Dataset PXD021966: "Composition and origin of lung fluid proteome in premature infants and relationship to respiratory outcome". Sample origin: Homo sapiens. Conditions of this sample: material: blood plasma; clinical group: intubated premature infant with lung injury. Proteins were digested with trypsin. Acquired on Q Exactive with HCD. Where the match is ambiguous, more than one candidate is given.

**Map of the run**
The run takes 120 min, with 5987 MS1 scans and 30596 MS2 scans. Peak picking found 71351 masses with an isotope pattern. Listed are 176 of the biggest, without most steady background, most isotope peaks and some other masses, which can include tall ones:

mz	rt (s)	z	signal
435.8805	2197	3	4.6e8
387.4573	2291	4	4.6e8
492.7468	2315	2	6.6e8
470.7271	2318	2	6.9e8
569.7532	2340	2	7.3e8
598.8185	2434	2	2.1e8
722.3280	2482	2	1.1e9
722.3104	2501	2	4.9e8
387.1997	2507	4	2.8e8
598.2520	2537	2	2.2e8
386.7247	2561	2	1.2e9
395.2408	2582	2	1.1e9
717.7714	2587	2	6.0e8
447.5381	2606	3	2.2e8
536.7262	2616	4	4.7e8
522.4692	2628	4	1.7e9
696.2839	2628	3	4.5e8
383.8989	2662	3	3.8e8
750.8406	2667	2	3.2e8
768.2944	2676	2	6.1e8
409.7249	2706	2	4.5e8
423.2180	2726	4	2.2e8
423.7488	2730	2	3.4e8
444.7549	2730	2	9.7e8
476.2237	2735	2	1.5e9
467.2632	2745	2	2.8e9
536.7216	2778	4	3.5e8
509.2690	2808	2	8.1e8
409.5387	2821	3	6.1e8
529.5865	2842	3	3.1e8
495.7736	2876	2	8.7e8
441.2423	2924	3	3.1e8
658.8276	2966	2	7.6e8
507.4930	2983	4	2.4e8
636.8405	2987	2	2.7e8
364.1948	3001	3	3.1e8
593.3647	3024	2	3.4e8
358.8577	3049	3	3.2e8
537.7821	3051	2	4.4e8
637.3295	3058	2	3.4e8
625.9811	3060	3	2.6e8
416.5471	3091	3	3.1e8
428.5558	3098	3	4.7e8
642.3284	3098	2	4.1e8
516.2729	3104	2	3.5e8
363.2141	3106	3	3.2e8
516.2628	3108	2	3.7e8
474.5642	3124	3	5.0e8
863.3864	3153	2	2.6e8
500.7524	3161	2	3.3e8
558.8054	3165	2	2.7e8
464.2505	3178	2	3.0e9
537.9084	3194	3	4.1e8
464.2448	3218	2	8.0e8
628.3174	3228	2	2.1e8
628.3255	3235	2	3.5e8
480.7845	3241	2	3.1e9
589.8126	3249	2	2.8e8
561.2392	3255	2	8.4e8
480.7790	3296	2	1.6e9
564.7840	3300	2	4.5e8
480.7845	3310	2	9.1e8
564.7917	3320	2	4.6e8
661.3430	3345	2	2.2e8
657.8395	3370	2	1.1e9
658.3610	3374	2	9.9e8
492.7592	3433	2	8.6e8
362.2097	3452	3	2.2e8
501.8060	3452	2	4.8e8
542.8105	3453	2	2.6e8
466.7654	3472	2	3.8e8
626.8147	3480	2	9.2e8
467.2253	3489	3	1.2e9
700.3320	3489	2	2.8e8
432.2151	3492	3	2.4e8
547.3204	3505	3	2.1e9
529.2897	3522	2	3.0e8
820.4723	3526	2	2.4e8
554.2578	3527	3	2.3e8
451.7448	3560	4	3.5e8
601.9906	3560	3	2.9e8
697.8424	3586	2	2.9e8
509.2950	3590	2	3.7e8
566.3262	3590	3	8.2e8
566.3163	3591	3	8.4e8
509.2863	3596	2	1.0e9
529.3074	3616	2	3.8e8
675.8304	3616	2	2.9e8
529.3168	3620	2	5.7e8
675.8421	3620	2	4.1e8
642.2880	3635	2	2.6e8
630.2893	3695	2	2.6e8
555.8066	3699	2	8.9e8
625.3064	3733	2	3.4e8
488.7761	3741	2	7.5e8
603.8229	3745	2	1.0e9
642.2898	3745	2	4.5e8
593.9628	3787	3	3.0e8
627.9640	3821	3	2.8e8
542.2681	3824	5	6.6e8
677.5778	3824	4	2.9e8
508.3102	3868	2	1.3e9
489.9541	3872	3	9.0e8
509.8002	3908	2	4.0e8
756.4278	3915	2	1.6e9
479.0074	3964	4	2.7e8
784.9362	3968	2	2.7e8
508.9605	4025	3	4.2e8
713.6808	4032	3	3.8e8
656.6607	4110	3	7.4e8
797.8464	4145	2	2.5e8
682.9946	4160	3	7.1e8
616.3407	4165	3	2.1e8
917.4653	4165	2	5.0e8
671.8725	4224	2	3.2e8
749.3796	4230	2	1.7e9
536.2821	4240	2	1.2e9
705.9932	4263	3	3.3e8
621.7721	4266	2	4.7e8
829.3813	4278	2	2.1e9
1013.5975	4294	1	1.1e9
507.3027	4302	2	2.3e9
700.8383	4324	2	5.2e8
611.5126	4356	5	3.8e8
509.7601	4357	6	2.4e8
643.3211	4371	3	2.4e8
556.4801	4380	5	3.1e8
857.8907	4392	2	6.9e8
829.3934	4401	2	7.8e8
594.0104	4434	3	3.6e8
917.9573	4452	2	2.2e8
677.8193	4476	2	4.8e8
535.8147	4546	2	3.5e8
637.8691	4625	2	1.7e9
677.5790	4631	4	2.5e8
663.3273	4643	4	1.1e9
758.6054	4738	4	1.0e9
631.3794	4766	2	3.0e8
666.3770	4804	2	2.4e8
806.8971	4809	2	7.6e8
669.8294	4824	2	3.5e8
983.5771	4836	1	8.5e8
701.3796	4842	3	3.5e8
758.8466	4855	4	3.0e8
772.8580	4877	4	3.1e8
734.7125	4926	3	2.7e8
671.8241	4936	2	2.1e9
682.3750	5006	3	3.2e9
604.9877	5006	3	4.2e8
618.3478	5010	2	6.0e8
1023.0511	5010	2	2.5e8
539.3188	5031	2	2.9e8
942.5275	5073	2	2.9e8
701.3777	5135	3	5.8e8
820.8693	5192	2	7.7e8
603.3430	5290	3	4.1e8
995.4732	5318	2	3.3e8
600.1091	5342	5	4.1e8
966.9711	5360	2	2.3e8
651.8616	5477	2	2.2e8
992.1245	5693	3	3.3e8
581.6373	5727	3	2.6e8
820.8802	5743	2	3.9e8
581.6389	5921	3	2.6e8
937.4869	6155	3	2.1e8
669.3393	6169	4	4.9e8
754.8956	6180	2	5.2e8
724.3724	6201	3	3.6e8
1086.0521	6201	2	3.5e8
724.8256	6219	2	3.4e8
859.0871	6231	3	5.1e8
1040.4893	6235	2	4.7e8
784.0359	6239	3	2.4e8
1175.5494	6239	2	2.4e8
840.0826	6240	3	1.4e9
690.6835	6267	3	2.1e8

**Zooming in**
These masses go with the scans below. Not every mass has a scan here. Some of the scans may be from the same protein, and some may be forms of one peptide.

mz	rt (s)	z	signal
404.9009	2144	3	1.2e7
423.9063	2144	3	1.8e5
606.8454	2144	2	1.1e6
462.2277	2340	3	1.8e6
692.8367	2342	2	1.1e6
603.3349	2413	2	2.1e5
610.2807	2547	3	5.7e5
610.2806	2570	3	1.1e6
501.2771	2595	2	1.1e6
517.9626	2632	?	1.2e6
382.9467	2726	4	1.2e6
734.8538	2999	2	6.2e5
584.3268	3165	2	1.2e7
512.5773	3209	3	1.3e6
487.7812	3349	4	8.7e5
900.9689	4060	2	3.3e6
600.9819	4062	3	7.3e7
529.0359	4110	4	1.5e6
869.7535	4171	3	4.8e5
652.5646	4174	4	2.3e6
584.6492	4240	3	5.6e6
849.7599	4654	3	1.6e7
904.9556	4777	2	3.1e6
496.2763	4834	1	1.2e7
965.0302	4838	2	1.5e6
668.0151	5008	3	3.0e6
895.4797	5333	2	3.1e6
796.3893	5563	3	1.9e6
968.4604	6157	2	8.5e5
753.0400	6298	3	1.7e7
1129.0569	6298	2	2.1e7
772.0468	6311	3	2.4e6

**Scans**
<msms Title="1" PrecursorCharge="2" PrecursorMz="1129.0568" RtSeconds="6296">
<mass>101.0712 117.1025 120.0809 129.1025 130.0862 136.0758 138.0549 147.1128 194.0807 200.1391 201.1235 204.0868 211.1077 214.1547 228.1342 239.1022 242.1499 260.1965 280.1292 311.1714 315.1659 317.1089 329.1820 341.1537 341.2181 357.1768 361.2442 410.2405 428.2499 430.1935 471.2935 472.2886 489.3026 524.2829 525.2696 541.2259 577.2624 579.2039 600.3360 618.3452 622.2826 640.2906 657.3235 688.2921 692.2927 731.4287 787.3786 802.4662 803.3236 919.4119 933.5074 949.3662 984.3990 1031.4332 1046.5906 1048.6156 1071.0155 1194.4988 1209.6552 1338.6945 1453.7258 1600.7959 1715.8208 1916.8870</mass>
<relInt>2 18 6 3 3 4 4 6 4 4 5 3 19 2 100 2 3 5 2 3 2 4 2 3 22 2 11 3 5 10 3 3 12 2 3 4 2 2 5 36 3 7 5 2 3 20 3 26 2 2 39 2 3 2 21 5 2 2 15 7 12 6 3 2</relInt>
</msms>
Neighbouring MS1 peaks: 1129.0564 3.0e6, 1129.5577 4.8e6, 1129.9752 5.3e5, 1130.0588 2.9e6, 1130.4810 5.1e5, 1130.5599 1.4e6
Identified fragments:
147.1128	y1 +K
260.1965	y2 +I
361.2442	y3 +T
489.3026	y4 +Q
618.3452	y5 +E
731.4287	y6 +I
802.4662	y7 +A
933.5074	y8 +M
1046.5906	y9 +I
1209.6552	y10 +Y
1338.6945	y11 +E
1453.7258	y12 +D
1600.7959	y13 +F
1715.8208	y14 +D
1916.8870	y16 +SN
228.1342	b2 +VQ
341.2181	b3 +L
428.2499	b4 +S
657.3235	b6 +ND
919.4119	b8 +FD
129.1025	y1-H2O
130.0862	y1-NH3
471.2935	y4-H2O
600.3360	y5-H2O
1071.0155	y18-NH3^2
211.1077	b2-NH3
410.2405	b4-H2O
524.2829	b5-H2O
525.2696	b5-NH3
640.2906	b6-NH3
1031.4332	b9-NH3
1194.4988	b10-NH3
200.1391	a2
201.1235	internal-LS
214.1547	internal-QL-CO
242.1499	internal-QL
311.1714	internal-QLS-H2O
315.1659	internal-LSN
317.1089	internal-SND
329.1820	internal-QLS
430.1935	internal-LSND
101.0712	Imm-Q
120.0809	Imm-F
136.0758	Imm-Y
Shortlist:
1. VQLSNDFDEYIMAIEQTIK - very high, 99%
Source protein: Complement C3 (C3, P01024)

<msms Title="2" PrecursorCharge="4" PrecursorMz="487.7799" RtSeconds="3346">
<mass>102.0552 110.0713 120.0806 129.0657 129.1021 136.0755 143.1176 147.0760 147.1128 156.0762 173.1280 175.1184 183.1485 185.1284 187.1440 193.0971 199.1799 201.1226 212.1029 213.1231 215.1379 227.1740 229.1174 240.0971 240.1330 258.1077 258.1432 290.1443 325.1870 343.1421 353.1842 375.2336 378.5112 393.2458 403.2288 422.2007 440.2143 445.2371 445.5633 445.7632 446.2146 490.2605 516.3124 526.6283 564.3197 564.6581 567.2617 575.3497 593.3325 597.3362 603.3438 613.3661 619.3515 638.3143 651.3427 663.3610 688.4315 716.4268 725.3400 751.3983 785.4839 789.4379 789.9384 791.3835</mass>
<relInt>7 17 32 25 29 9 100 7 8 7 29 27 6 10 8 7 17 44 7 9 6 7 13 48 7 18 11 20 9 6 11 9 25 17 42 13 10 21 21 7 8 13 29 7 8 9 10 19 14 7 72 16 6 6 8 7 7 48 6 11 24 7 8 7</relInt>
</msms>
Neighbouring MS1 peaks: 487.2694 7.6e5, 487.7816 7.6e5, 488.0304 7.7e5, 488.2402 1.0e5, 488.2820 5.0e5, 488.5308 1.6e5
Identified fragments:
175.1184	y1 +R
375.2336	y3 +TV
575.3497	y5 +SI
688.4315	y6 +L
785.4839	y7 +P
393.2458	y7^2
613.3661	y11^2
789.4379	y14^2 +NTH
526.6283	y14^3
564.3197	y15^3 +I
593.3325	y16^3 +S
258.1432	b2 +(cam)-LS
240.1330	b2-H2O
353.1842	b6-H2O^2
143.1176	a1
110.0713	Imm-H
564.6581	y15^3+i
789.9384	y14^2+i
Shortlist:
1. (cam)-LSINTHPSQKPLSITVR - moderate, 75%
Source protein: Complement C3 (C3, P01024), if the peptide is right

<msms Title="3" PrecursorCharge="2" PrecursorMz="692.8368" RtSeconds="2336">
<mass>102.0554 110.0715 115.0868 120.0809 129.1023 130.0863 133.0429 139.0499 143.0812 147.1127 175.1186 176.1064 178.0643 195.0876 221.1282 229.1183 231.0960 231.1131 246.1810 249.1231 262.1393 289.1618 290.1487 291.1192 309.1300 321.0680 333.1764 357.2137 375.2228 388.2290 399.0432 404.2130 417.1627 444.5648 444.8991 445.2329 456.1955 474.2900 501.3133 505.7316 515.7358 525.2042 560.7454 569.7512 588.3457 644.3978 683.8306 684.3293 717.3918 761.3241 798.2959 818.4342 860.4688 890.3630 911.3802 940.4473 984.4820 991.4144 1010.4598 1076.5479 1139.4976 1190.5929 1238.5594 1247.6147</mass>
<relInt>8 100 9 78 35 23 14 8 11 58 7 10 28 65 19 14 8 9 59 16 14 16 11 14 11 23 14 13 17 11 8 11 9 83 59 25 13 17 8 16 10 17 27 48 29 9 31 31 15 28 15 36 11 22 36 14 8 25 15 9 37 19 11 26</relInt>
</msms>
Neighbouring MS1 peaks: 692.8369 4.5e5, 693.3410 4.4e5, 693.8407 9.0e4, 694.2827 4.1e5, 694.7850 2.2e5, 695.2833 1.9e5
Identified fragments:
147.1127	y1 +K
246.1810	y2 +V
375.2228	y3 +E
474.2900	y4 +V
644.3978	y6 +GI
860.4688	y8 +SE
1076.5479	y10 +TD
1190.5929	y11 +N
1247.6147	y12 +G
195.0876	b2 +HG
309.1300	b3 +N
525.2042	b5 +TD
798.2959	b8 +SEG
911.3802	b9 +I
456.1955	b9^2
1010.4598	b10 +V
505.7316	b10^2
1139.4976	b11 +E
1238.5594	b12 +V
129.1023	y1-H2O
130.0863	y1-NH3
357.2137	y3-H2O
291.1192	b3-H2O
683.8306	precursor-H2O^2
684.3293	precursor-NH3^2
229.1183	internal-VE
102.0554	Imm-E
110.0715	Imm-H
Shortlist:
1. HGNTDSEGIVEVK - very high, 99%
Source protein: Complement factor I (CFI, P05156)

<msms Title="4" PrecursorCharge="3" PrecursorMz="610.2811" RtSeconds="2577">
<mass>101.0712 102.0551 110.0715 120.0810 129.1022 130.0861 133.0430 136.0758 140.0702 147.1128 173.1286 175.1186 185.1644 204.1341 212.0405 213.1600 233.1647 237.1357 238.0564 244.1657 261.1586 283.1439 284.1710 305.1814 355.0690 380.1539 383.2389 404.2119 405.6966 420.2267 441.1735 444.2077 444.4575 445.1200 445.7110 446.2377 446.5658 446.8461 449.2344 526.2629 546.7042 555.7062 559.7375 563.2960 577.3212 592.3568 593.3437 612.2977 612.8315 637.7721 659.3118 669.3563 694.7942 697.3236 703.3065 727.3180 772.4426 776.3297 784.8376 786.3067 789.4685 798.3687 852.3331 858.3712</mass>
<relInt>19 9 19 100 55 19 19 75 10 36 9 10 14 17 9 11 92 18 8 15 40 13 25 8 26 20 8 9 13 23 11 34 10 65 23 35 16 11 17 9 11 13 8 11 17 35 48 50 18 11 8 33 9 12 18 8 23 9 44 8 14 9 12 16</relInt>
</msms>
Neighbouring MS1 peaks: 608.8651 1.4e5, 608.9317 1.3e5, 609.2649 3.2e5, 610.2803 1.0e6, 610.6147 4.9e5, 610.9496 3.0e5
Identified fragments:
147.1128	y1 +K
204.1341	y2 +G
305.1814	y3 +T
449.2344	y5 +GS
727.3180	y7 +YD
703.3065	y12^2
784.8376	y13^2 +Y
858.3712	y14^2 +F
261.1586	b2 +IF
129.1022	y1-H2O
130.0861	y1-NH3
637.7721	y11-NH3^2
694.7942	y12-NH3^2
776.3297	y13-NH3^2
233.1647	a2
101.0712	Imm-Q
110.0715	Imm-H
120.0810	Imm-F
136.0758	Imm-Y
Shortlist:
1. IFYNQQNH(cam)YDGSTGK - moderate, 70%
Source protein: Adiponectin (ADIPOQ, Q15848), if the peptide is right

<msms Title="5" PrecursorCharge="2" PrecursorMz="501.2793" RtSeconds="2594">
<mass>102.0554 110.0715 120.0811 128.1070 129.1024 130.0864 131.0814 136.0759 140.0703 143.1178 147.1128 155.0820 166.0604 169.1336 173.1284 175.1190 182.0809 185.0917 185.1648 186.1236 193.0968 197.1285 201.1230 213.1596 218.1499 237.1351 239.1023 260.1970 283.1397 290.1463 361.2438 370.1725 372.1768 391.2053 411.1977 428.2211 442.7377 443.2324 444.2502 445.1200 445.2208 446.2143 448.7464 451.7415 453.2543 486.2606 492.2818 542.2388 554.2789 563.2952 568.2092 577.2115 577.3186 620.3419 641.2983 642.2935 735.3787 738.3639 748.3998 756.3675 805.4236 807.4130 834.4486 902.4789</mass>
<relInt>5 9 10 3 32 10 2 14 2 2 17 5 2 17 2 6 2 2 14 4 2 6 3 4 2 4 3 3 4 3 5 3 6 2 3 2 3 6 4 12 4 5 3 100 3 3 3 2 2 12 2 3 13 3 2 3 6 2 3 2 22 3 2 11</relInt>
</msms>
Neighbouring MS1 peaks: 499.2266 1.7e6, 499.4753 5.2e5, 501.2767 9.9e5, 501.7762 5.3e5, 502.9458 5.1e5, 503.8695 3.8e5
Identified fragments:
147.1128	y1 +K
260.1970	y2 +L
361.2438	y3 +T
492.2818	y4 +M
620.3419	y5 +Q
748.3998	y6 +Q
805.4236	y7 +G
902.4789	y8 +P
451.7415	y8^2
197.1285	b2 +VP
129.1024	y1-H2O
130.0864	y1-NH3
442.7377	y8-H2O^2
443.2324	y8-NH3^2
169.1336	a2
155.0820	internal-PG
283.1397	internal-PGQ
411.1977	internal-PGQQ
542.2388	internal-PGQQM
Shortlist:
1. VPGQQMTLK - high, 90%
Source protein: Complement C3 (C3, P01024)

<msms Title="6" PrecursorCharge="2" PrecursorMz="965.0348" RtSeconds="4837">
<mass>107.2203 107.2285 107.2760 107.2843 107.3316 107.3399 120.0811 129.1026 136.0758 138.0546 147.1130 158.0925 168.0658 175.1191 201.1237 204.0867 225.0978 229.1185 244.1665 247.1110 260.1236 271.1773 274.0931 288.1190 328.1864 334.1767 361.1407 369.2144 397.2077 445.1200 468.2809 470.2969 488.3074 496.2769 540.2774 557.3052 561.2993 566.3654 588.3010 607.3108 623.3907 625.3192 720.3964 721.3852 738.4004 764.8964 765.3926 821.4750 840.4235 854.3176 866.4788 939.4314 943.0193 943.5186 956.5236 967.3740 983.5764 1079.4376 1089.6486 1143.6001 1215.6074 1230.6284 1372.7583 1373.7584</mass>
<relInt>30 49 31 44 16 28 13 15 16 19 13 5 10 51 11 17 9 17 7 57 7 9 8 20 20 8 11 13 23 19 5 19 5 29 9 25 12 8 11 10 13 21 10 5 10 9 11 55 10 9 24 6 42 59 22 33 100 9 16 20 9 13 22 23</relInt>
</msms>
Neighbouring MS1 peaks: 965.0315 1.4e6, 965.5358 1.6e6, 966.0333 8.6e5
Identified fragments:
175.1191	y1 +R
1089.6486	y9
1372.7583	y12 +PGE
821.4750	y14^2 +LR
288.1190	b2 +TE(cam)
557.3052	b4 +LR
840.4235	b7 +PGE
764.8964	b13^2
158.0925	y1-NH3
271.1773	y2-NH3
540.2774	b4-NH3
260.1236	a2
956.5236	precursor-NH3^2
120.0811	Imm-F
765.3926	b13^2+i
1373.7584	y12+i
Shortlist:
1. TE(cam)LRPGETLNVNFLLR - very low, 25%
2. (cam)-TELRPGETLNVNFLLR - very low, 10%
Source protein: Complement C3 (C3, P01024), if the peptide is right

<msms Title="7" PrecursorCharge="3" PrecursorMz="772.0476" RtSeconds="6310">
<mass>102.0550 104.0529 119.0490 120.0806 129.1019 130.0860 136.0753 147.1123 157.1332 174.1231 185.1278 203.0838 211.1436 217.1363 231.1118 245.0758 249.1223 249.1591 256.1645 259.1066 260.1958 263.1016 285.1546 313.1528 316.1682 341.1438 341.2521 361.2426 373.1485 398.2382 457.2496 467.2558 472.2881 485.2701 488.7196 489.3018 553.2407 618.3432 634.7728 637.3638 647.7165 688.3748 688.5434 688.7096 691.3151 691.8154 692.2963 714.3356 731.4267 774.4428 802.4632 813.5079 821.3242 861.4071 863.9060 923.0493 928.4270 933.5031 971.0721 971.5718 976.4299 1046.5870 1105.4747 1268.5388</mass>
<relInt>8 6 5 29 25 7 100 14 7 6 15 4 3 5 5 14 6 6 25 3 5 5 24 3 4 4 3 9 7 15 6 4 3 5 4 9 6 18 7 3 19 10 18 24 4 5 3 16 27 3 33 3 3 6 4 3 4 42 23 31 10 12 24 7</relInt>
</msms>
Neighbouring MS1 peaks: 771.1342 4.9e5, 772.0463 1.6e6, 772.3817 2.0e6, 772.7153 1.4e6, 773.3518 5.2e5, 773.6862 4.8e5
Compared with scan 1, the neutral mass is about 57.02 Da heavier. Recurring here: that scan's y2, y3, y4, y5, y6, y7, y8 and y9. Moved by the same mass: that scan's b2 to 285.1546, b3 to 398.2382, b4 to 485.2701, b6 to 714.3356, b8 to 976.4299.
Identified fragments:
147.1123	y1 +K
260.1958	y2 +I
361.2426	y3 +T
489.3018	y4 +Q
618.3432	y5 +E
731.4267	y6 +I
802.4632	y7 +A
933.5031	y8 +M
467.2558	y8^2
1046.5870	y9 +I
285.1546	b2 +(cam)-VQ
398.2382	b3 +L
485.2701	b4 +S
714.3356	b6 +ND
861.4071	b7 +F
976.4299	b8 +D
1105.4747	b9 +E
1268.5388	b10 +Y
130.0860	y1-NH3
129.1019	a1
157.1332	internal-AI-CO
185.1278	internal-AI
203.0838	internal-MA
245.0758	internal-DE
263.1016	internal-DF
316.1682	internal-IMA
102.0550	Imm-E
104.0529	Imm-M
120.0806	Imm-F
136.0753	Imm-Y
Shortlist:
1. (cam)-VQLSNDFDEYIMAIEQTIK - moderate, 65%
Source protein: Complement C3 (C3, P01024), if the peptide is right

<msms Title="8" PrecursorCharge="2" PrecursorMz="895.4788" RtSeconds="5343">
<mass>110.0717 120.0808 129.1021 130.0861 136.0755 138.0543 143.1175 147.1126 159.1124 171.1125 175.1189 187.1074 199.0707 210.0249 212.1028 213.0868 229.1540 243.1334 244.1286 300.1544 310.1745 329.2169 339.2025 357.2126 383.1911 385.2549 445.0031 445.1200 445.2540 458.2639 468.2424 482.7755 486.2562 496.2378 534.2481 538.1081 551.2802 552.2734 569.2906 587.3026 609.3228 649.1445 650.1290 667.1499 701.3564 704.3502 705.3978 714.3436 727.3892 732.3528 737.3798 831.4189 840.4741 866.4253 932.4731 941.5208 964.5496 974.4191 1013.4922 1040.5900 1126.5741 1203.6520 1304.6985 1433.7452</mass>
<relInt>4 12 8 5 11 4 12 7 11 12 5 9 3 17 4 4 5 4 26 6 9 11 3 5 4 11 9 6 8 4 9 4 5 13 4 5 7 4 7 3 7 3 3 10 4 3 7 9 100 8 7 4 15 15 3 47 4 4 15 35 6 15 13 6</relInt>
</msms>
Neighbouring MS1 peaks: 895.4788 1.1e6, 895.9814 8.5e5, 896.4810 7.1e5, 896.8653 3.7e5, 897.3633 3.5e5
Identified fragments:
175.1189	y1 +R
385.2549	y3 +PI
727.3892	y6 +PNM
840.4741	y7 +I
941.5208	y8 +T
1040.5900	y9 +V
1203.6520	y10 +Y
1304.6985	y11 +T
1433.7452	y12 +E
187.1074	b2 +SV
244.1286	b3 +G
357.2126	b4 +L
486.2562	b5 +E
587.3026	b6 +T
339.2025	b4-H2O
468.2424	b5-H2O
569.2906	b6-H2O
732.3528	b7-H2O
831.4189	b8-H2O
932.4731	b9-H2O
159.1124	a2
329.2169	a4
143.1175	internal-GL-CO
171.1125	internal-GL
212.1028	internal-PN
243.1334	internal-LE
300.1544	internal-GLE
136.0755	Imm-Y
Shortlist:
1. SVGLETYVTIPNMPIR - very high, 99%
Source protein: Adiponectin (ADIPOQ, Q15848)

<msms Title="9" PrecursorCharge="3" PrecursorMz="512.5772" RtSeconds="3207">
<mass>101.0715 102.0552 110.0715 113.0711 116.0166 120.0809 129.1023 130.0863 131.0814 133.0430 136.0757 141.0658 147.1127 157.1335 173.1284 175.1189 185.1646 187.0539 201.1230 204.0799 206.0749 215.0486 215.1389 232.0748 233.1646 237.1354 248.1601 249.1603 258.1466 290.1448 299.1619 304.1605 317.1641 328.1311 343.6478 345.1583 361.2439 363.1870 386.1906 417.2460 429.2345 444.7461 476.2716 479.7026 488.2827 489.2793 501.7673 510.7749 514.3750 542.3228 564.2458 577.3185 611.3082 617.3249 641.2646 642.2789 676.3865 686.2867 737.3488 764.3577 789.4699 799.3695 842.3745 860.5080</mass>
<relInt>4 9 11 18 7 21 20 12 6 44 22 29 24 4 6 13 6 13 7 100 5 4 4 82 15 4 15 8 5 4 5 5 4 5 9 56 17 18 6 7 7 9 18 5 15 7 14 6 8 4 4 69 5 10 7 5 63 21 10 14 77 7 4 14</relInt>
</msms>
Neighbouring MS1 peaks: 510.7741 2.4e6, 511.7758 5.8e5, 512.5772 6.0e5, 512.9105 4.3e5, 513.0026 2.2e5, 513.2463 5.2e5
Identified fragments:
175.1189	y1 +R
764.3577	b6-NH3
120.0809	Imm-F
133.0430	Imm-C(cam)
Shortlist:
1. TMFIC(cam)KSSWSMR with an M+2 precursor - very low, 30%
Source protein: Complement factor I (CFI, P05156), if the peptide is right

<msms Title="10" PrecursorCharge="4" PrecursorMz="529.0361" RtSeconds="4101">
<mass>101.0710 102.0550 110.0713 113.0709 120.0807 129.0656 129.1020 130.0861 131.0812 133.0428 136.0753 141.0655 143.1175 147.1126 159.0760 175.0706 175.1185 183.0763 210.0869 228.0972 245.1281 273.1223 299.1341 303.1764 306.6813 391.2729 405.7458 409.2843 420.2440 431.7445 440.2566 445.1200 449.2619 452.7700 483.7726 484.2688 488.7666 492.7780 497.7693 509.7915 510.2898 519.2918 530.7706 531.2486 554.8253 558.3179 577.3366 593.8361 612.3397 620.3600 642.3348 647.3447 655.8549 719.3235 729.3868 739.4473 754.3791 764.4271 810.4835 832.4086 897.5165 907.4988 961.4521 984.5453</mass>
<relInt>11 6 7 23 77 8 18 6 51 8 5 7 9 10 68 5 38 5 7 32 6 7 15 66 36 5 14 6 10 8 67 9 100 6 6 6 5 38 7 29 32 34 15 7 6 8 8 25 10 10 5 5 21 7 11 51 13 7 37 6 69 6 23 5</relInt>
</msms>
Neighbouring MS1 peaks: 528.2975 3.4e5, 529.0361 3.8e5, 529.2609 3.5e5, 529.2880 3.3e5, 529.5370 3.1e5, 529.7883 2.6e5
Identified fragments:
147.1126	y1 +K
420.2440	y4 +ATT
620.3600	y6 +SL
452.7700	b7^2
509.7915	b8^2 +N
558.3179	b9^2 +P
593.8361	b10^2 +A
129.1020	y1-H2O
130.0861	y1-NH3
120.0807	b2-NH3^2
102.0550	Imm-E
110.0713	Imm-H
133.0428	Imm-C(cam)
510.2898	b8^2+i
Shortlist:
1. VRVELLH(cam)NPAFC(cam)SLATTK - very low, 25%
Source protein: Complement C3 (C3, P01024), if the peptide is right

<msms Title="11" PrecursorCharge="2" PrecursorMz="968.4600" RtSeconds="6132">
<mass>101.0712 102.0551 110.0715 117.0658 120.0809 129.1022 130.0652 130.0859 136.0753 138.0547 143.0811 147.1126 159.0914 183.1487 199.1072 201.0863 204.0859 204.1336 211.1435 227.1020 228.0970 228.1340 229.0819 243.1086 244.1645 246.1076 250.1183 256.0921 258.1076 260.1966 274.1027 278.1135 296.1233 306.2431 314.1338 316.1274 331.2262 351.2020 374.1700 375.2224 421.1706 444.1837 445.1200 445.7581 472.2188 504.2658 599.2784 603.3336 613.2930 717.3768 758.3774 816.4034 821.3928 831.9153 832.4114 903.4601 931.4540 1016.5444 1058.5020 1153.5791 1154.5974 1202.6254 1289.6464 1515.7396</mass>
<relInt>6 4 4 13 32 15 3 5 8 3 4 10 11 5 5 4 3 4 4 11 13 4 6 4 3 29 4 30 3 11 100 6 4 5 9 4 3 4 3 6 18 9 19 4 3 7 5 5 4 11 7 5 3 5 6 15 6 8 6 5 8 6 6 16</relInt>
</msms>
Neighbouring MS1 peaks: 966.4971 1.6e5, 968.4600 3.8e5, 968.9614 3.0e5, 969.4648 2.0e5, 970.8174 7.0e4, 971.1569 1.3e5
Identified fragments:
147.1126	y1 +K
260.1966	y2 +L
375.2224	y3 +D
504.2658	y4 +E
603.3336	y5 +V
717.3768	y6 +N
903.4601	y7 +W
1016.5444	y8 +L
1202.6254	y9 +W
1289.6464	y10 +S
1515.7396	y12 +PE
758.3774	y12^2
831.9153	y13^2 +F
274.1027	b2 +(cam)-SE
421.1706	b3 +F
129.1022	y1-H2O
130.0859	y1-NH3
256.0921	b2-H2O
117.0658	a1
246.1076	a2
199.1072	internal-PE-CO
227.1020	internal-PE
296.1233	internal-PES-H2O
314.1338	internal-PES
374.1700	internal-EFP
613.2930	internal-PESWL
102.0551	Imm-E
120.0809	Imm-F
159.0914	Imm-W
832.4114	y13^2+i
Shortlist:
1. (cam)-SEFPESWLWNVEDLK - moderate, 70%
Source protein: Complement C3 (C3, P01024), if the peptide is right

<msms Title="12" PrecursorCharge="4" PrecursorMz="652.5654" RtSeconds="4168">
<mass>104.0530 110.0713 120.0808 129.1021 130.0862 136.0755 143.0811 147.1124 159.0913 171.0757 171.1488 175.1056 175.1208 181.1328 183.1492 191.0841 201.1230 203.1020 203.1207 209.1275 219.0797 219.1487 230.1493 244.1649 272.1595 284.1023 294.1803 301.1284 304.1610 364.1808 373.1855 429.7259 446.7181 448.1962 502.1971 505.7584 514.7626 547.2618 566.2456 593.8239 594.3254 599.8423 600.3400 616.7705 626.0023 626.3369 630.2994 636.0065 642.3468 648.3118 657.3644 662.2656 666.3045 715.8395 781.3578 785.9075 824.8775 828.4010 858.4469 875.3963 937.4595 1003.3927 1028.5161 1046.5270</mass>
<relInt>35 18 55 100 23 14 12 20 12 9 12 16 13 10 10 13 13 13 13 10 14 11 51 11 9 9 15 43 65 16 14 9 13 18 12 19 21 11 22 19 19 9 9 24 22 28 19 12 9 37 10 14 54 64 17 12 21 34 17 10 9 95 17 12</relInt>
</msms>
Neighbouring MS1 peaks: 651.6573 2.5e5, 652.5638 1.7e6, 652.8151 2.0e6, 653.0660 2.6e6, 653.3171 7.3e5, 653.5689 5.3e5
Identified fragments:
175.1208	y1 +R
304.1610	y2 +E
662.2656	y5 +NED
1003.3927	y8 +PED
502.1971	y8^2
566.2456	y9^2 +K
616.7705	y10^2 +T
666.3045	y11^2 +V
715.8395	y12^2 +V
781.3578	y13^2 +M
824.8775	y14^2 +S
875.3963	y15^2 +T
301.1284	b2 +YH
448.1962	b3 +F
547.2618	b4 +V
648.3118	b5 +T
373.1855	b6^2 +P
858.4469	b7 +L
429.7259	b7^2
1046.5270	b9 +TS
630.2994	b5-H2O
364.1808	b6-H2O^2
1028.5161	b9-H2O
514.7626	b9-H2O^2
191.0841	internal-SM-CO
201.1230	internal-VT
219.0797	internal-SM
230.1493	internal-TK
104.0530	Imm-M
110.0713	Imm-H
120.0808	Imm-F
136.0755	Imm-Y
Shortlist:
1. YHFVTPLTSMVVTKPEDNEDER - very high, 99%
Source protein: Inter-alpha-trypsin inhibitor heavy chain H3 (ITIH3, Q06033)

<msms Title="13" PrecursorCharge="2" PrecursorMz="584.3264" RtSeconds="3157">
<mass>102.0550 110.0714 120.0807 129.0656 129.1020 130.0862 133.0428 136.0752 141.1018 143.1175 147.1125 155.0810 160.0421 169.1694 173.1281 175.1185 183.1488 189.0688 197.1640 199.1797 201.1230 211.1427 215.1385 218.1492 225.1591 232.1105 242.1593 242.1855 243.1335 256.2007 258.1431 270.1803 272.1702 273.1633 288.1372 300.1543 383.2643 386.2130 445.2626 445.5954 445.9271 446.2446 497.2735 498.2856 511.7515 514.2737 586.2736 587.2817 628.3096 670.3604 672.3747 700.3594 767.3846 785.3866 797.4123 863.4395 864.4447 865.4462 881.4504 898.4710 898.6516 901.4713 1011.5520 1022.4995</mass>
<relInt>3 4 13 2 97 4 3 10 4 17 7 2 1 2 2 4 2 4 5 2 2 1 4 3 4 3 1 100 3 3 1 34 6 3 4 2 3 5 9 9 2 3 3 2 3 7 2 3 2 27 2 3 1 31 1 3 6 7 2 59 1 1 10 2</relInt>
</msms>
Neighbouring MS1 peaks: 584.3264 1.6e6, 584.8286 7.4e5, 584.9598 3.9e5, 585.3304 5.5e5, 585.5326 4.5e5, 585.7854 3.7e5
Identified fragments:
175.1185	y1 +R
272.1702	y2 +P
386.2130	y3 +N
514.2737	y4 +Q
670.3604	y6 +GV
785.3866	y7 +D
898.4710	y8 +L
1011.5520	y9 +L
270.1803	b2 +(cam)-VL
383.2643	b3 +L
498.2856	b4 +D
881.4504	y8-NH3
497.2735	y9-H2O^2
129.1020	a1
242.1855	a2
Shortlist:
1. (cam)-VLLDGVQNPR - high, 85%
Source protein: Complement C3 (C3, P01024)

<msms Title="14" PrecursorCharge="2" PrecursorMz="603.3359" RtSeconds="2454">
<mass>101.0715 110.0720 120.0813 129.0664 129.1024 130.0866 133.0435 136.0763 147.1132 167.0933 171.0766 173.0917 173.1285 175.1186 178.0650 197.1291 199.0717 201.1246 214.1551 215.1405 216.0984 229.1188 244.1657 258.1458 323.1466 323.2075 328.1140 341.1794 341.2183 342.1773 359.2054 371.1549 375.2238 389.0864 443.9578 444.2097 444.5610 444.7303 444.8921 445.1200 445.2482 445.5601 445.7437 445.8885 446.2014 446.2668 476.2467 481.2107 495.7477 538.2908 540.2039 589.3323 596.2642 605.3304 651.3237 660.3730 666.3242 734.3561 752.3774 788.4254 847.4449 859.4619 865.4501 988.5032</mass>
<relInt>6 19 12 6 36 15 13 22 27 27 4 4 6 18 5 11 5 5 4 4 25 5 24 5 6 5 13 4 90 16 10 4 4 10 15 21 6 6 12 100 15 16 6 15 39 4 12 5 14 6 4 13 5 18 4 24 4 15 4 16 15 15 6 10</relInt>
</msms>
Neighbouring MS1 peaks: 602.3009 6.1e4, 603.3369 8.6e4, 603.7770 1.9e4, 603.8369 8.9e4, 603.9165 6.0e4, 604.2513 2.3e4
Identified fragments:
147.1132	y1 +K
244.1657	y2 +P
341.2183	y3 +P
323.1466	b2 +(cam)-HQ
651.3237	b5 +QTV
865.4501	b7 +TI
129.1024	y1-H2O
130.0866	y1-NH3
323.2075	y3-H2O
734.3561	b6-H2O
847.4449	b7-H2O
167.0933	a1
101.0715	Imm-Q
110.0720	Imm-H
Shortlist:
1. (cam)-HQQTVTIPPK - low, 55%
2. H(cam)QQTVTIPPK - very low, 15%
Source protein: Complement C3 (C3, P01024), if the peptide is right

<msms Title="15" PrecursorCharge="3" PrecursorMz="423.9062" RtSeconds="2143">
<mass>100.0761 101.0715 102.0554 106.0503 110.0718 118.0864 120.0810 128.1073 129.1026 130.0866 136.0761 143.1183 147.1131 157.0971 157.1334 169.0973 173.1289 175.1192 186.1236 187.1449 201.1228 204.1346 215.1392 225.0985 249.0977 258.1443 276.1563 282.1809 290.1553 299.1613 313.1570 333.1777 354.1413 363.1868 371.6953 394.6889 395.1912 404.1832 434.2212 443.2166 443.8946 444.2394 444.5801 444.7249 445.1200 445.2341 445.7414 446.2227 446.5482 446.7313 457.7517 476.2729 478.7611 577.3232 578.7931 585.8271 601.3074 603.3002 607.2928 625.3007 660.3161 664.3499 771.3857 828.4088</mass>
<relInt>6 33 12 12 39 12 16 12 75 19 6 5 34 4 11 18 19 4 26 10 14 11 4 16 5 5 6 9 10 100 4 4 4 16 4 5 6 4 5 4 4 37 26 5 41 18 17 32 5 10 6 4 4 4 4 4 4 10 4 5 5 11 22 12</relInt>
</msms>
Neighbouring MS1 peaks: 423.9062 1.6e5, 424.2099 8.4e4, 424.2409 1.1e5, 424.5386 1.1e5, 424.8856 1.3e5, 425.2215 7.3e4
Identified fragments:
147.1131	y1 +K
276.1563	y2 +E
660.3161	y5 +PE(cam)T
828.4088	y7 +PA
478.7611	y8^2 +K
585.8271	y10^2 +TI
201.1228	b2 +VT
129.1026	y1-H2O
130.0866	y1-NH3
258.1443	y2-H2O
173.1289	a2
102.0554	Imm-E
Shortlist:
1. VTIKPAPE(cam)TEK - very low, 15%
2. VTIK(cam)PAPETEK - very low, 10%
3. VTIKPAPETE(cam)K - very low, 5%
Source protein: Complement C3 (C3, P01024), if the peptide is right

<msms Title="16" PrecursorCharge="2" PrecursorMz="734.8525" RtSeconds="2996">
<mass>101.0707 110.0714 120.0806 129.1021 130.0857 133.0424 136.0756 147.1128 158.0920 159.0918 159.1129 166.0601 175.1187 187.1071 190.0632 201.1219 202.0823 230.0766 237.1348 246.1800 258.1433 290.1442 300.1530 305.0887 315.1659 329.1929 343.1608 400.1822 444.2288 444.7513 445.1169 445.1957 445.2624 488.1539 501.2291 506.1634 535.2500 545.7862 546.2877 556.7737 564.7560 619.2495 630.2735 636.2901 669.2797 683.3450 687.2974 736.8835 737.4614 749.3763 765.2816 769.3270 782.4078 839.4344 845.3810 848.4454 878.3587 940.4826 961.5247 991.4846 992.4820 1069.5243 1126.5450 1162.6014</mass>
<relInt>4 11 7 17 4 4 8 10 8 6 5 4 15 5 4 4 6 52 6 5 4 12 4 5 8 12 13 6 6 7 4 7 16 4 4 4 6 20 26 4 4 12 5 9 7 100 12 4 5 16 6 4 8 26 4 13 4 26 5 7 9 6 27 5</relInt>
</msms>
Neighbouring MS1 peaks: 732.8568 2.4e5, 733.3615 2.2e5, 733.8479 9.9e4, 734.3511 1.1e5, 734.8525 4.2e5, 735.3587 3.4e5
Identified fragments:
175.1187	y1 +R
329.1929	y3 +GP
683.3450	y7
782.4078	y8 +V
839.4344	y9 +G
940.4826	y10 +T
1069.5243	y11 +E
1126.5450	y12 +G
230.0766	b2 +(cam)-GD
343.1608	b3 +I
400.1822	b4 +G
630.2735	b6 +ET
687.2974	b7 +G
158.0920	y1-NH3
669.2797	b7-H2O
202.0823	a2
315.1659	a3
258.1433	internal-TGV
300.1530	internal-IGE
Shortlist:
1. (cam)-GDIGETGVPGAEGPR - moderate, 70%
Source protein: Adiponectin (ADIPOQ, Q15848), if the peptide is right

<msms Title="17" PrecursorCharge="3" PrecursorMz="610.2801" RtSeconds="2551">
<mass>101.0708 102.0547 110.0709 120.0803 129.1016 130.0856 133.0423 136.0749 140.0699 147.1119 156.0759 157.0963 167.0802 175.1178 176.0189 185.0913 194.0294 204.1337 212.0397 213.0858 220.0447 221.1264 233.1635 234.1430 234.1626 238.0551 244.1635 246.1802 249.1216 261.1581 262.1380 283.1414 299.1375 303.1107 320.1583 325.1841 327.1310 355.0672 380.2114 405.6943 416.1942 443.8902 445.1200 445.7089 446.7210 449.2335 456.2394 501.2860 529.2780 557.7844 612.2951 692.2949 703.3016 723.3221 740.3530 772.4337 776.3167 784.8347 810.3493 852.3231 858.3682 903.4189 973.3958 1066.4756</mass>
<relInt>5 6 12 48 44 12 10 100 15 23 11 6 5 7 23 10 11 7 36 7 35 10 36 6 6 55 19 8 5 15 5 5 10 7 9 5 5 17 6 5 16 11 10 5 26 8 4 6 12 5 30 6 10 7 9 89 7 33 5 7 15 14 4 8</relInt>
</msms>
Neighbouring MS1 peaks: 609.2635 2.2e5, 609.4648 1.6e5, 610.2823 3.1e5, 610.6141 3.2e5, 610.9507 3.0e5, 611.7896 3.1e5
Identified fragments:
147.1119	y1 +K
204.1337	y2 +G
449.2335	y5 +GST
703.3016	y12^2
784.8347	y13^2 +Y
858.3682	y14^2 +F
261.1581	b2 +IF
129.1016	y1-H2O
130.0856	y1-NH3
776.3167	y13-NH3^2
233.1635	a2
101.0708	Imm-Q
110.0709	Imm-H
120.0803	Imm-F
136.0749	Imm-Y
Shortlist:
1. IFYNQQNH(cam)YDGSTGK - very low, 30%
Source protein: Adiponectin (ADIPOQ, Q15848), if the peptide is right

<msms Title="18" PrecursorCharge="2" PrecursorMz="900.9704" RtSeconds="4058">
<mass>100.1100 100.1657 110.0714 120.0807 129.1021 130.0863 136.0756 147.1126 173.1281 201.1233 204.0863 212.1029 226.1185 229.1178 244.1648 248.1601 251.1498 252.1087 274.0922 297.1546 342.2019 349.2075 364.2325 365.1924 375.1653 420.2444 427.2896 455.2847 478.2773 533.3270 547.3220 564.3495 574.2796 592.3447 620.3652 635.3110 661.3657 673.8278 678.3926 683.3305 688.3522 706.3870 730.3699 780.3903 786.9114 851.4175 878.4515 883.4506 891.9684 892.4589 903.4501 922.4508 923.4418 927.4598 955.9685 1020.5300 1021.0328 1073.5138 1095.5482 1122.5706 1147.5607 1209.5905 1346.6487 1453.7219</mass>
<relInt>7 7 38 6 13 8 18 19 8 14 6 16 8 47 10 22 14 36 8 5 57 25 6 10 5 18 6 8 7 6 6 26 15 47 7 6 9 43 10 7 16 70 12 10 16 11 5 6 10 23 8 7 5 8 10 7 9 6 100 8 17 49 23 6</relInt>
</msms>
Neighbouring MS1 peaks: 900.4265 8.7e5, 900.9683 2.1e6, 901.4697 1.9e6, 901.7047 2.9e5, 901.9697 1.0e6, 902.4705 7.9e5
Identified fragments:
147.1126	y1 +K
248.1601	y2 +T
349.2075	y3 +T
420.2444	y4 +A
533.3270	y5 +L
620.3652	y6 +S
780.3903	y7 +C(cam)
927.4598	y8 +F
1095.5482	y10 +PA
1209.5905	y11 +N
1346.6487	y12 +H
673.8278	y12^2
730.3699	y13^2 +L
786.9114	y14^2 +L
229.1178	b2 +VE
342.2019	b3 +L
455.2847	b4 +L
592.3447	b5 +H
706.3870	b6 +N
129.1021	y1-H2O
130.0863	y1-NH3
201.1233	a2
427.2896	a4
564.3495	a5
678.3926	a6
891.9684	precursor-H2O^2
892.4589	precursor-NH3^2
212.1029	internal-NP
251.1498	internal-LH
252.1087	internal-HN
364.2325	internal-LLH
365.1924	internal-LHN
478.2773	internal-LLHN
110.0714	Imm-H
120.0807	Imm-F
Shortlist:
1. VELLHNPAFC(cam)SLATTK - very high, 99%
Source protein: Complement C3 (C3, P01024)

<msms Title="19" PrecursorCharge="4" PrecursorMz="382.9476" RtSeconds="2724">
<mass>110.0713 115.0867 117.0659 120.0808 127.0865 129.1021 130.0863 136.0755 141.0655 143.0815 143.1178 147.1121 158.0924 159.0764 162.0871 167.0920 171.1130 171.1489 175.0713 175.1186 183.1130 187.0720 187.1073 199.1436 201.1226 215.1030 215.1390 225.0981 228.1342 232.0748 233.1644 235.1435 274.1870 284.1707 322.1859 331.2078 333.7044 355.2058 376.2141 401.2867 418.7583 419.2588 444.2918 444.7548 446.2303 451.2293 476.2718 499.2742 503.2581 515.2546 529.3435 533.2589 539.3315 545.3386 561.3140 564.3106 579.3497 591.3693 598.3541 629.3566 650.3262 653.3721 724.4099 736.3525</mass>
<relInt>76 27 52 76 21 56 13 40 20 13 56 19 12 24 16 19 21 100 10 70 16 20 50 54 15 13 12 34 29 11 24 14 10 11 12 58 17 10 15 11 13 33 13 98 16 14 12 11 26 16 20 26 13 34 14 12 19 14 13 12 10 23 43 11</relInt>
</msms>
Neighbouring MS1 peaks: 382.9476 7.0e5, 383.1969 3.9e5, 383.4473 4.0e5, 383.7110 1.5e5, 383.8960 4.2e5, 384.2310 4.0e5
Identified fragments:
175.1186	y1 +R
274.1870	y2 +V
331.2078	y3 +G
446.2303	y4 +D
736.3525	b6
158.0924	y1-NH3
515.2546	y5-H2O
110.0713	Imm-H
120.0808	Imm-F
136.0755	Imm-Y
Shortlist:
1. (cam)-AAVYHHFISDGVR - very low, 30%
2. AAVYH(cam)HFISDGVR - very low, 20%
3. AAVYHH(cam)FISDGVR - very low, 20%
Source protein: Complement C3 (C3, P01024), if the peptide is right

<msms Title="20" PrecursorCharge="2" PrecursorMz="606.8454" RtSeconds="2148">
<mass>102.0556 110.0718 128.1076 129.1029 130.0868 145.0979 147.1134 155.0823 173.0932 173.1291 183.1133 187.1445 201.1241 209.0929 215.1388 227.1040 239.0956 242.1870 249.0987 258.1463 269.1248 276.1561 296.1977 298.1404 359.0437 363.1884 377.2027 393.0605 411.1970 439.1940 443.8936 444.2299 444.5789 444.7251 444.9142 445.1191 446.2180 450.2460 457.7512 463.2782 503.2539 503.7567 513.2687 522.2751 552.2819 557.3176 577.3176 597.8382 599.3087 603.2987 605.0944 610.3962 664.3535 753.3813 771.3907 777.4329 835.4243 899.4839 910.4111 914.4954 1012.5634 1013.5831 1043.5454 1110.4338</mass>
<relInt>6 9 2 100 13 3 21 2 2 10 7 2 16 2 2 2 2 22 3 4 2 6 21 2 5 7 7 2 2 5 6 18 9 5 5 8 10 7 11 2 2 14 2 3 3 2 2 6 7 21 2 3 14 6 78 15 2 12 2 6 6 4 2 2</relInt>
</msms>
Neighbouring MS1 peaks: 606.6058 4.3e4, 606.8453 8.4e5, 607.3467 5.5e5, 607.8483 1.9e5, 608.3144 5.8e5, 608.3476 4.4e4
Identified fragments:
147.1134	y1 +K
276.1561	y2 +E
377.2027	y3 +T
603.2987	y5 +PE
771.3907	y7 +PA
899.4839	y8 +K
450.2460	y8^2
1012.5634	y9 +I
557.3176	y10^2 +T
201.1241	b2 +VT
610.3962	b6
129.1029	y1-H2O
130.0868	y1-NH3
258.1463	y2-H2O
753.3813	y7-H2O
183.1133	b2-H2O
296.1977	b3-H2O
173.1291	a2
597.8382	precursor-H2O^2
187.1445	internal-TI-CO
209.0929	internal-PE-H2O
215.1388	internal-TI
227.1040	internal-PE
242.1870	internal-IK
298.1404	internal-APE
102.0556	Imm-E
Shortlist:
1. VTIKPAPETEK - very high, 99%
Source protein: Complement C3 (C3, P01024)

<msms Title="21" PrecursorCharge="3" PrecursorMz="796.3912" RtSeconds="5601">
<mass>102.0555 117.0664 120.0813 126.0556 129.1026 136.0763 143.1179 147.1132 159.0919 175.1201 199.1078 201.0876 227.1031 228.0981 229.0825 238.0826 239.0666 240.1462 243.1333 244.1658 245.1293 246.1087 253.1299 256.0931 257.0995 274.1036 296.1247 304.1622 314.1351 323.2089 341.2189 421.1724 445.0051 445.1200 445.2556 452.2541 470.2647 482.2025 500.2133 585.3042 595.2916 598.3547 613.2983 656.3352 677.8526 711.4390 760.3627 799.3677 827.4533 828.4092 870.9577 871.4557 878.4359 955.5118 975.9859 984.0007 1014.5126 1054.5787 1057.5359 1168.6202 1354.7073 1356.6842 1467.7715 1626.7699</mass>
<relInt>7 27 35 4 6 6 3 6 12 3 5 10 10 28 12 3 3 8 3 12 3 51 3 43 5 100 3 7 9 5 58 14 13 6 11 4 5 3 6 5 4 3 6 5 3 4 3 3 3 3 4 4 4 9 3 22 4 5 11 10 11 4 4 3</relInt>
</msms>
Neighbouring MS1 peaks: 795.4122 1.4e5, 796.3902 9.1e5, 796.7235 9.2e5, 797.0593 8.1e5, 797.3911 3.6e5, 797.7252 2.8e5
Identified fragments:
147.1132	y1 +K
244.1658	y2 +P
341.2189	y3 +P
470.2647	y4 +E
598.3547	y5 +K
711.4390	y6 +L
955.5118	y8 +ED
1054.5787	y9 +V
1168.6202	y10 +N
1354.7073	y11 +W
677.8526	y11^2
870.9577	y14^2 +SWL
984.0007	y16^2 +PE
656.3352	y16^3
1057.5359	y17^2 +F
274.1036	b2 +(cam)-SE
421.1724	b3 +F
129.1026	y1-H2O
323.2089	y3-H2O
452.2541	y4-H2O
256.0931	b2-H2O
500.2133	b4-H2O
117.0664	a1
246.1087	a2
199.1078	internal-PE-CO
227.1031	internal-PE
245.1293	internal-FP
296.1247	internal-PES-H2O
314.1351	internal-PES
613.2983	internal-PESWL
102.0555	Imm-E
120.0813	Imm-F
159.0919	Imm-W
871.4557	y14^2+i
Shortlist:
1. (cam)-SEFPESWLWNVEDLKEPPK - moderate, 75%
Source protein: Complement C3 (C3, P01024), if the peptide is right

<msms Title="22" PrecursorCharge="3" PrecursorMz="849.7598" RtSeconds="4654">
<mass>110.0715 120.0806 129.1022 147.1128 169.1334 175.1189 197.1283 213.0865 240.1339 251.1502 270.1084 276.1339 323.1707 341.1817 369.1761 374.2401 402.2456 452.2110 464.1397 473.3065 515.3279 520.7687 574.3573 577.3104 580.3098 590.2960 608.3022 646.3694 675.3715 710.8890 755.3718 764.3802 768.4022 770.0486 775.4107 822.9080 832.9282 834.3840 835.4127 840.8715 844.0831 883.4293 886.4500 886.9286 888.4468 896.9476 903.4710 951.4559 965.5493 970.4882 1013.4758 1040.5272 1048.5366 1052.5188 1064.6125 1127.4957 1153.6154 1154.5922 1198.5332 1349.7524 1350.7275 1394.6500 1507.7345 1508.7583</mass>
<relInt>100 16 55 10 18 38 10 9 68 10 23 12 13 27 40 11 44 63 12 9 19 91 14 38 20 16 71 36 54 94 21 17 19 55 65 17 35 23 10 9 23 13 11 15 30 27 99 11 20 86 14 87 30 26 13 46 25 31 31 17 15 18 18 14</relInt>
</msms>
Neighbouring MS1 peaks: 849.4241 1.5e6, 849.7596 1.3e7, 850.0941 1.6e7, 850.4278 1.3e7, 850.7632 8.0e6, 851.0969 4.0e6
Identified fragments:
175.1189	y1 +R
402.2456	y4 +GGL
515.3279	y5 +I
646.3694	y6 +M
775.4107	y7 +E
903.4710	y8 +Q
1040.5272	y9 +H
520.7687	y9^2
1153.6154	y10 +I
577.3104	y10^2
675.3715	y12^2 +PV
710.8890	y13^2 +A
768.4022	y14^2 +D
832.9282	y15^2 +E
896.9476	y16^2 +Q
970.4882	y17^2 +F
1048.5366	y19^2 +GV
770.0486	y21^3 +PD
240.1339	b2 +(pyro)-QK
452.2110	b4 +PD
608.3022	b6 +GV
755.3718	b7 +F
883.4293	b8 +Q
1127.4957	b10 +ED
1198.5332	b11 +A
1394.6500	b13 +PV
1507.7345	b14 +I
822.9080	b15^2 +H
886.9286	b16^2 +Q
951.4559	b17^2 +E
886.4500	y8-NH3
888.4468	y16-NH3^2
590.2960	b6-H2O
580.3098	a6
844.0831	precursor-NH3^3
169.1334	internal-PV-CO
197.1283	internal-PV
213.0865	internal-PD
251.1502	internal-IH
270.1084	internal-PDG
276.1339	internal-FQ
341.1817	internal-KPD
369.1761	internal-PDGV
110.0715	Imm-H
120.0806	Imm-F
Shortlist:
1. (pyro)-QKPDGVFQEDAPVIHQEMIGGLR - very high, 99%
Source protein: Complement C3 (C3, P01024)

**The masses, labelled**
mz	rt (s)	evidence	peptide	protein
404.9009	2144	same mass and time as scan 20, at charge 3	VTIKPAPETEK	C3
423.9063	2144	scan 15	VTIKPAPE(cam)TEK (only a guess)	C3, if the peptide is right
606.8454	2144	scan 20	VTIKPAPETEK	C3
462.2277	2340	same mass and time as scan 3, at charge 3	HGNTDSEGIVEVK	CFI
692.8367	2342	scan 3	HGNTDSEGIVEVK	CFI
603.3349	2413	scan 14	(cam)-HQQTVTIPPK (uncertain)	C3, if the peptide is right
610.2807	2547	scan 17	IFYNQQNH(cam)YDGSTGK (only a guess)	ADIPOQ, if the peptide is right
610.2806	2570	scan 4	IFYNQQNH(cam)YDGSTGK (uncertain)	ADIPOQ, if the peptide is right
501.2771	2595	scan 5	VPGQQMTLK	C3
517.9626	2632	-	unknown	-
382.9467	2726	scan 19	(cam)-AAVYHHFISDGVR (only a guess)	C3, if the peptide is right
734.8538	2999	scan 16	(cam)-GDIGETGVPGAEGPR (uncertain)	ADIPOQ, if the peptide is right
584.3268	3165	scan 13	(cam)-VLLDGVQNPR	C3
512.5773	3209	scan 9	TMFIC(cam)KSSWSMR with an M+2 precursor (only a guess)	CFI, if the peptide is right
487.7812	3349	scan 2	(cam)-LSINTHPSQKPLSITVR (uncertain)	C3, if the peptide is right
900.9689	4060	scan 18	VELLHNPAFC(cam)SLATTK	C3
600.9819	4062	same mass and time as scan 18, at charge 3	VELLHNPAFC(cam)SLATTK	C3
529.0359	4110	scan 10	VRVELLH(cam)NPAFC(cam)SLATTK (only a guess)	C3, if the peptide is right
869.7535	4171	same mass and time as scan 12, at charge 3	YHFVTPLTSMVVTKPEDNEDER	ITIH3
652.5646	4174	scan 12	YHFVTPLTSMVVTKPEDNEDER	ITIH3
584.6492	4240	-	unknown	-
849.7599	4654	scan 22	(pyro)-QKPDGVFQEDAPVIHQEMIGGLR	C3
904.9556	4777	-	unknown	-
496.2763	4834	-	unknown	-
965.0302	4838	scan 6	TE(cam)LRPGETLNVNFLLR (only a guess)	C3, if the peptide is right
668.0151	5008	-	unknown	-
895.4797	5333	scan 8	SVGLETYVTIPNMPIR	ADIPOQ
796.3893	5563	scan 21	(cam)-SEFPESWLWNVEDLKEPPK (uncertain)	C3, if the peptide is right
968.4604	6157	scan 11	(cam)-SEFPESWLWNVEDLK (uncertain)	C3, if the peptide is right
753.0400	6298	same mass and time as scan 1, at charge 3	VQLSNDFDEYIMAIEQTIK	C3
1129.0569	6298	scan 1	VQLSNDFDEYIMAIEQTIK	C3
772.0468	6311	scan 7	(cam)-VQLSNDFDEYIMAIEQTIK (uncertain)	C3, if the peptide is right

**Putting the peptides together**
- Scans 1, 5, 13, 18, 20 and 22: 6 peptides of Complement C3 (C3, P01024). These scans cover residues 306-315, 576-584, 864-879, 1112-1134, 1365-1375 and 1552-1570 of its 1663 residues. Scans 2, 6, 7, 10, 11, 14, 15, 19 and 21 may belong here too.